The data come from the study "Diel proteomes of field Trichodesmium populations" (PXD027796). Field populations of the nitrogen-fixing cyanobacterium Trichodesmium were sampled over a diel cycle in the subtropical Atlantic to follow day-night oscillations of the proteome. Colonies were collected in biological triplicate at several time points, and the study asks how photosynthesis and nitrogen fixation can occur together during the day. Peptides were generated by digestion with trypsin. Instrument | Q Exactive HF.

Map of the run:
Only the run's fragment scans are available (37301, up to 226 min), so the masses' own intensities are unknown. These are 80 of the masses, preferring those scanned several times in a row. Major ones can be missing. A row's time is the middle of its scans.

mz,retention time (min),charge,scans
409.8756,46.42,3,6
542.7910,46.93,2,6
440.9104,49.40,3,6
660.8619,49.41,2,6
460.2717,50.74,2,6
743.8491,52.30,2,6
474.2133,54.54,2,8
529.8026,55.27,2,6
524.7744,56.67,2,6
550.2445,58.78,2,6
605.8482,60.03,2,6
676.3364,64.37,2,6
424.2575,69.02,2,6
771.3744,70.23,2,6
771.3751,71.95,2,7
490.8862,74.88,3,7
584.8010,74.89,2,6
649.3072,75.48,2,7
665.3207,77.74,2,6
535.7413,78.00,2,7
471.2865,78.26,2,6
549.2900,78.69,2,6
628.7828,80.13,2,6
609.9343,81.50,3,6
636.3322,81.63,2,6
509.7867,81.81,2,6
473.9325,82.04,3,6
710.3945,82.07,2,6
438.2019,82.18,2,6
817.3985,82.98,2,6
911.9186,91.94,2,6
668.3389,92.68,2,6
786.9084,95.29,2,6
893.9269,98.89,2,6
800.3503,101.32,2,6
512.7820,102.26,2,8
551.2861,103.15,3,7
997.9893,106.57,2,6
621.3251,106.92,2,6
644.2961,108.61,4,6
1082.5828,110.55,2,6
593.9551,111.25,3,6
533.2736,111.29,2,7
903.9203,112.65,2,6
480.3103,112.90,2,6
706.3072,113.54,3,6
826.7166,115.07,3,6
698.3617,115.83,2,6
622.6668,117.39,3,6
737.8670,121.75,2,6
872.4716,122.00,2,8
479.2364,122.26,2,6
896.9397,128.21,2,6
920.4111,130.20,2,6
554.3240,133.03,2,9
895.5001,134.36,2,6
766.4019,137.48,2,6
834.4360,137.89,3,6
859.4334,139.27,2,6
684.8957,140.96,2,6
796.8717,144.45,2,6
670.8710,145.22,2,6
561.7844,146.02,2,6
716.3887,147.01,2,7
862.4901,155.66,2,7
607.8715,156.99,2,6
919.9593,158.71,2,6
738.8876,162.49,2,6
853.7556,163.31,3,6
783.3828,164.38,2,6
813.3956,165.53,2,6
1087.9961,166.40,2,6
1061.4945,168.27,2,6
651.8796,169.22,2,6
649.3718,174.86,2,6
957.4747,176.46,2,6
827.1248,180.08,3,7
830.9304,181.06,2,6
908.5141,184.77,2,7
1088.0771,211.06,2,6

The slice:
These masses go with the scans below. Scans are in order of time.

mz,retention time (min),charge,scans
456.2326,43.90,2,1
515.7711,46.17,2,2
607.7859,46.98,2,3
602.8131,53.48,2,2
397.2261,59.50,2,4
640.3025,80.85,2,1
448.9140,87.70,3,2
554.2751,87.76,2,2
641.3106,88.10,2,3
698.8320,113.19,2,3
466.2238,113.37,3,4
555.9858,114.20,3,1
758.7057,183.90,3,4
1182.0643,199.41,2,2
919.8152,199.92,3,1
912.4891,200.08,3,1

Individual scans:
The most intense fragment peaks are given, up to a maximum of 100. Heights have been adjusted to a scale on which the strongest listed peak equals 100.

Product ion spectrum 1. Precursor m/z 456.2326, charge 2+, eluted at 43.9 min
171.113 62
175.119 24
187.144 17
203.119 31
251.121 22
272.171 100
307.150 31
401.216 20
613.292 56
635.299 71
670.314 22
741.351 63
First choice: GLAGPDEPR
Assignment confidence: 99%
Ions assigned: 175.119 = y1, 272.171 = y2, 401.216 = y3, 613.292 = y5, 307.150 = y5 2+, 670.314 = y6, 741.351 = y7, 171.113 = b2

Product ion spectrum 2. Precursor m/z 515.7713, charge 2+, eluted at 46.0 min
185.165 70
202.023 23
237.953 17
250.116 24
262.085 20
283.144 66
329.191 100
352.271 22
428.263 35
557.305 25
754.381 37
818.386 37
First choice: IVNM(ox)EVPGR
Assignment confidence: 99%
Ions assigned: 329.191 = y3, 428.263 = y4, 557.305 = y5, 818.386 = y7, 754.381 = y7-CH4SO, 185.165 = a2, 262.085 = NM(ox) internal

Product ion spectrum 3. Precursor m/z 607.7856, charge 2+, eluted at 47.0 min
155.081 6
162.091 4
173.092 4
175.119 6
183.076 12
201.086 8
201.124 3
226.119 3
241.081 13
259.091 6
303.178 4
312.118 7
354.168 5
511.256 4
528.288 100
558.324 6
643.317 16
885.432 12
First choice: EAEEIDPQQR
Assignment confidence: 99%
Ions assigned: 175.119 = y1, 303.178 = y2, 528.288 = y4, 643.317 = y5, 885.432 = y7, 201.086 = b2, 511.256 = y4-NH3, 183.076 = b2-H2O, 312.118 = b3-H2O, 173.092 = a2, 226.119 = PQ internal, 241.081 = EE-H2O internal, 259.091 = EE internal

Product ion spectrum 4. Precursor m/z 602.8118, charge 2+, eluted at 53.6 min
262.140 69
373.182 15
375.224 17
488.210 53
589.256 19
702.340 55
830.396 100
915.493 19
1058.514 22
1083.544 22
First choice: RTDDTLQLDK
Assignment confidence: 99%
Ions assigned: 262.140 = y2, 375.224 = y3, 373.182 = b3, 488.210 = b4, 589.256 = b5, 702.340 = b6, 830.396 = b7, 1058.514 = b9

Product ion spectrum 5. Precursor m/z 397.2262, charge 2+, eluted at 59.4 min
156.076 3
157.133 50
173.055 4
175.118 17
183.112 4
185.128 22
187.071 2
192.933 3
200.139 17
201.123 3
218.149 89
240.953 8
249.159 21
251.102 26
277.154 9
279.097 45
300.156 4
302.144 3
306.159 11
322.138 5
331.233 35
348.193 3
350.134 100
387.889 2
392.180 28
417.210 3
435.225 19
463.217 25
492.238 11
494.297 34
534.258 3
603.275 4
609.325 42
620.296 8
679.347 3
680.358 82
First choice: IADYIAK
Assignment confidence: 98%
Ions assigned: 218.149 = y2, 331.233 = y3, 494.297 = y4, 609.325 = y5, 680.358 = y6, 185.128 = b2, 300.156 = b3, 463.217 = b4, 200.139 = y2-H2O, 201.123 = y2-NH3, 157.133 = a2, 435.225 = a4, 187.071 = AD internal, 249.159 = YI-CO internal, 251.102 = DY-CO internal, 277.154 = YI internal, 279.097 = DY internal, 348.193 = YIA internal, 350.134 = ADY internal, 392.180 = DYI internal

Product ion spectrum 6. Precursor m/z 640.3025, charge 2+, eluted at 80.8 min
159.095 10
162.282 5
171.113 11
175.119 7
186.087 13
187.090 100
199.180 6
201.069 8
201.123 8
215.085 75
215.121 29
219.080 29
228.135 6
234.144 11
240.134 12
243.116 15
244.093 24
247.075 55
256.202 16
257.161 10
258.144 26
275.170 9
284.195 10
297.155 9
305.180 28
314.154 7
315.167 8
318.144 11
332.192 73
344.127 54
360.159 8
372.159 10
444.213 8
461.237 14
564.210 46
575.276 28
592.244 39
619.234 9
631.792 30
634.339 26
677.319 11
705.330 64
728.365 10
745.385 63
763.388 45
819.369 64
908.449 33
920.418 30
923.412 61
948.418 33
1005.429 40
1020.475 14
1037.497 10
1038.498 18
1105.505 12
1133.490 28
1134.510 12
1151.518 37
First choice: no peptide assigned

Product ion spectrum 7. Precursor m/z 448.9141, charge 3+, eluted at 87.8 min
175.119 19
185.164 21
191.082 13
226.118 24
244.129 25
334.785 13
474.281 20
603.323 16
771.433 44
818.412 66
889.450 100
First choice: unassigned

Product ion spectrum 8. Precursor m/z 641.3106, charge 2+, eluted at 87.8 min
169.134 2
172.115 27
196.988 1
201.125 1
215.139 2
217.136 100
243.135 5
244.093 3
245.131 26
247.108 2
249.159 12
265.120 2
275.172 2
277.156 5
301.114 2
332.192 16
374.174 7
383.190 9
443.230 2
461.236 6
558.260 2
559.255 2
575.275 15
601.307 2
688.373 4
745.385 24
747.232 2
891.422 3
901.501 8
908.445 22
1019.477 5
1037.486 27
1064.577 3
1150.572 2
First choice: MIEYGLNEGQK
Assignment confidence: 99%
Ions assigned: 275.172 = y2, 332.192 = y3, 461.236 = y4, 575.275 = y5, 745.385 = y7, 908.445 = y8, 1037.486 = y9, 1150.572 = y10, 245.131 = b2, 374.174 = b3, 443.230 = y4-H2O, 891.422 = y8-NH3, 1019.477 = y9-H2O, 217.136 = a2, 215.139 = IE-CO internal, 243.135 = IE internal, 244.093 = NE internal, 301.114 = NEG internal

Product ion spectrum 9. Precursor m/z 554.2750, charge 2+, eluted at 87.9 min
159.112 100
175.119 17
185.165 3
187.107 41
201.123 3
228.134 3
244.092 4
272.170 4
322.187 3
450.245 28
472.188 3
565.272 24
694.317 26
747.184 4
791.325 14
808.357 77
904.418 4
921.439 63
First choice: SVINEDQFR
Assignment confidence: 99%
Ions assigned: 175.119 = y1, 322.187 = y2, 450.245 = y3, 565.272 = y4, 694.317 = y5, 808.357 = y6, 921.439 = y7, 187.107 = b2, 791.325 = y6-NH3, 904.418 = y7-NH3, 159.112 = a2, 228.134 = IN internal, 244.092 = NE internal

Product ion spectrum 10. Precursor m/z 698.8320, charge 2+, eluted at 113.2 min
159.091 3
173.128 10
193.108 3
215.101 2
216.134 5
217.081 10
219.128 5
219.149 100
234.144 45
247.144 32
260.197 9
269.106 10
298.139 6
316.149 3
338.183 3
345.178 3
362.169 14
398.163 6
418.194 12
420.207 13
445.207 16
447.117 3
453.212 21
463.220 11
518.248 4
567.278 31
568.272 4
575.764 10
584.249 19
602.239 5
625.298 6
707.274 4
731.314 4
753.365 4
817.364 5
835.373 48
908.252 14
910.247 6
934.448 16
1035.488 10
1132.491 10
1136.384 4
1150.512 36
First choice: FVDTVHMFGESK
Assignment confidence: 99%
Ions assigned: 234.144 = y2, 420.207 = y4, 567.278 = y5, 835.373 = y7, 418.194 = y7 2+, 934.448 = y8, 1035.488 = y9, 518.248 = y9 2+, 1150.512 = y10, 575.764 = y10 2+, 625.298 = y11 2+, 247.144 = b2, 362.169 = b3, 463.220 = b4, 216.134 = y2-H2O, 345.178 = y3-H2O, 817.364 = y7-H2O, 1132.491 = y10-H2O, 445.207 = b4-H2O, 219.149 = a2, 215.101 = VD internal, 217.081 = DT internal, 269.106 = HM internal, 298.139 = VDT-H2O internal, 316.149 = VDT internal, 338.183 = TVH internal, 453.212 = DTVH internal

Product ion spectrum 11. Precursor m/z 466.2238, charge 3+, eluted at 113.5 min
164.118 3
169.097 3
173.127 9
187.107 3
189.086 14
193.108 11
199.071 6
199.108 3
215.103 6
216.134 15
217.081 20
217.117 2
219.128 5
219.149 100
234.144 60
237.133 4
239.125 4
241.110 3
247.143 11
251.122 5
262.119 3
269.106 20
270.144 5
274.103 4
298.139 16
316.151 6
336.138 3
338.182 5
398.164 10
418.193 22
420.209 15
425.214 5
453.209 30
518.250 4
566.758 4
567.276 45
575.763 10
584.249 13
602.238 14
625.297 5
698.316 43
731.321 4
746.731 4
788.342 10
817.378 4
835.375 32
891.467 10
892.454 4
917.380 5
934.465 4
Same neutral mass as scan 10, in a different charge state and at about the same time. Recurring here: that scan's y2, y4, y5, y7, y7 2+, y9 2+, y10 2+ and y11 2+.
First choice: FVDTVHMFGESK
Assignment confidence: 99%
Ions assigned: 234.144 = y2, 420.209 = y4, 567.276 = y5, 698.316 = y6, 835.375 = y7, 418.193 = y7 2+, 518.250 = y9 2+, 575.763 = y10 2+, 625.297 = y11 2+, 247.143 = b2, 216.134 = y2-H2O, 217.117 = y2-NH3, 566.758 = y10-H2O 2+, 219.149 = a2, 187.107 = VD-CO internal, 189.086 = DT-CO internal, 199.071 = DT-H2O internal, 215.103 = VD internal, 217.081 = DT internal, 237.133 = VH internal, 241.110 = HM-CO internal, 269.106 = HM internal, 274.103 = GES internal, 298.139 = VDT-H2O internal, 316.151 = VDT internal, 336.138 = MFG internal, 338.182 = TVH internal, 453.209 = DTVH internal

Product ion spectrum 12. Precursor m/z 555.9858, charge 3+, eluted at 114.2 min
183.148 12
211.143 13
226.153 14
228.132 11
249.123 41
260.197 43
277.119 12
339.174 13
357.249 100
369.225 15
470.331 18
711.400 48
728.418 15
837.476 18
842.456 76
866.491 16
First choice: KPKEDLLNEELPLK
Assignment confidence: 99%
Ions assigned: 260.197 = y2, 357.249 = y3, 470.331 = y4, 728.418 = y6, 842.456 = y7, 226.153 = b2, 711.400 = b6, 183.148 = LP-CO internal, 211.143 = LP internal, 228.132 = LN internal

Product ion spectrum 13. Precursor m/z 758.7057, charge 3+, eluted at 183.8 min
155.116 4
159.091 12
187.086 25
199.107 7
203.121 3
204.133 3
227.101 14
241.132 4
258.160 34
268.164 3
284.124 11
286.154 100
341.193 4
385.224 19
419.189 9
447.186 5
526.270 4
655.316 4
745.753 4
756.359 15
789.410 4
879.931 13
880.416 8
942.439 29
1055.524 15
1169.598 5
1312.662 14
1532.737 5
First choice: VWVMPEGYGSLLWTEANHGK
Assignment confidence: 99%
Ions assigned: 204.133 = y2, 341.193 = y3, 526.270 = y5, 655.316 = y6, 756.359 = y7, 942.439 = y8, 1055.524 = y9, 1312.662 = y12, 1532.737 = y14, 879.931 = y16 2+, 286.154 = b2, 385.224 = b3, 258.160 = a2, 199.107 = PE-CO internal, 227.101 = PE internal, 284.124 = PEG internal, 447.186 = PEGY internal, 159.091 = imm W

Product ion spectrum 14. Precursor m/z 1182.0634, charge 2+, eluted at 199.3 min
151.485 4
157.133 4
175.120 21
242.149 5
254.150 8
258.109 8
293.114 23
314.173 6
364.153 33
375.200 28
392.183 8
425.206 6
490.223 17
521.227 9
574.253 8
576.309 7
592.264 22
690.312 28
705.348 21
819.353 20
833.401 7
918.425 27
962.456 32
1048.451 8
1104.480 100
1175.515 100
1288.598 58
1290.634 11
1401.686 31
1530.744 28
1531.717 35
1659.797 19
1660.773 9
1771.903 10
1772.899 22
First choice: EVYEALQELLAGEVEAEDAER
Assignment confidence: 99%
Ions assigned: 175.120 = y1, 375.200 = y3, 490.223 = y4, 690.312 = y6, 819.353 = y7, 918.425 = y8, 1104.480 = y10, 1175.515 = y11, 1288.598 = y12, 1401.686 = y13, 1530.744 = y14, 1771.903 = y16, 392.183 = b3, 521.227 = b4, 592.264 = b5, 705.348 = b6, 833.401 = b7, 962.456 = b8, 574.253 = b5-H2O, 242.149 = LQ internal, 258.109 = QE internal, 293.114 = YE internal, 314.173 = EAL internal, 364.153 = YEA internal

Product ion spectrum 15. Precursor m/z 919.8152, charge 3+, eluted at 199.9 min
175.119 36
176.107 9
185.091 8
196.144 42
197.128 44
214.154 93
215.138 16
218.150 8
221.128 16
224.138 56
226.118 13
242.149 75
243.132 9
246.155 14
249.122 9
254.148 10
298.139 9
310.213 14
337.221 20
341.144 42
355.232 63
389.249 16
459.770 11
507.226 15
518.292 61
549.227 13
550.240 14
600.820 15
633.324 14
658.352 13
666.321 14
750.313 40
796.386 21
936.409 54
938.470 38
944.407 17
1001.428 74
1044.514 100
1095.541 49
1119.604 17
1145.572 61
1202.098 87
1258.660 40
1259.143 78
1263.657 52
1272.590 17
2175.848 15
First choice: QLILTTPDLSNYISGPILYDETIR plus a sodium ion in place of a proton (+21.982 Da), site not determined
Assignment confidence: 40%
Runners-up: something unlisted 60%
Ions assigned: 175.119 = y1, 389.249 = y3, 518.292 = y4, 633.324 = y5, 796.386 = y6, 1119.604 = y9, 1263.657 = y11, 1044.514 = y18 2+, 1145.572 = y20 2+, 1202.098 = y21 2+, 1258.660 = y22 2+, 242.149 = b2, 355.232 = b3, 224.138 = b2-H2O, 337.221 = b3-H2O, 214.154 = a2, 197.128 = LT-H2O internal, 215.138 = LT internal, 549.227 = PD(na)LSN internal

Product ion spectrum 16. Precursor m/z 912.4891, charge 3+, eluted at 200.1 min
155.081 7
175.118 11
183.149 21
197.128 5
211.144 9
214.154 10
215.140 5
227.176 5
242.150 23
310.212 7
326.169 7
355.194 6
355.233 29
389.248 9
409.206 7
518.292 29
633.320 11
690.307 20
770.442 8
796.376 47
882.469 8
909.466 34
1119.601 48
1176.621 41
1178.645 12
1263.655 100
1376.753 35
First choice: QLILTTPDLSNYISGPILYDETIR
Assignment confidence: 99%
Ions assigned: 175.118 = y1, 389.248 = y3, 518.292 = y4, 633.320 = y5, 796.376 = y6, 909.466 = y7, 1119.601 = y9, 1176.621 = y10, 1263.655 = y11, 242.150 = b2, 355.233 = b3, 1178.645 = b11-H2O, 214.154 = a2, 155.081 = GP internal, 183.149 = PI-CO internal, 197.128 = LT-H2O internal, 211.144 = PI internal, 215.140 = LT internal, 227.176 = LI internal, 326.169 = PDL internal, 355.194 = ISGP internal, 690.307 = PDLSNY internal

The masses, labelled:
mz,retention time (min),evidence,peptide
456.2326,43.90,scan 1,GLAGPDEPR
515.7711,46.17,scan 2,IVNM(ox)EVPGR
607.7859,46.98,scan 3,EAEEIDPQQR
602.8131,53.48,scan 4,RTDDTLQLDK
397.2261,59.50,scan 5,IADYIAK
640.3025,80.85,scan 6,no label
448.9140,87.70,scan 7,no label
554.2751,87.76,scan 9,SVINEDQFR
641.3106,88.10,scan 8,MIEYGLNEGQK
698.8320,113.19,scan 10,FVDTVHMFGESK
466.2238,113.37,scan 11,FVDTVHMFGESK
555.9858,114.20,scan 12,KPKEDLLNEELPLK
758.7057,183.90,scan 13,VWVMPEGYGSLLWTEANHGK
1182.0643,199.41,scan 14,EVYEALQELLAGEVEAEDAER
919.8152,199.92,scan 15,"QLILTTPDLSNYISGPILYDETIR plus a sodium ion in place of a proton (+21.982 Da), site not determined (only a guess)"
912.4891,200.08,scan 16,QLILTTPDLSNYISGPILYDETIR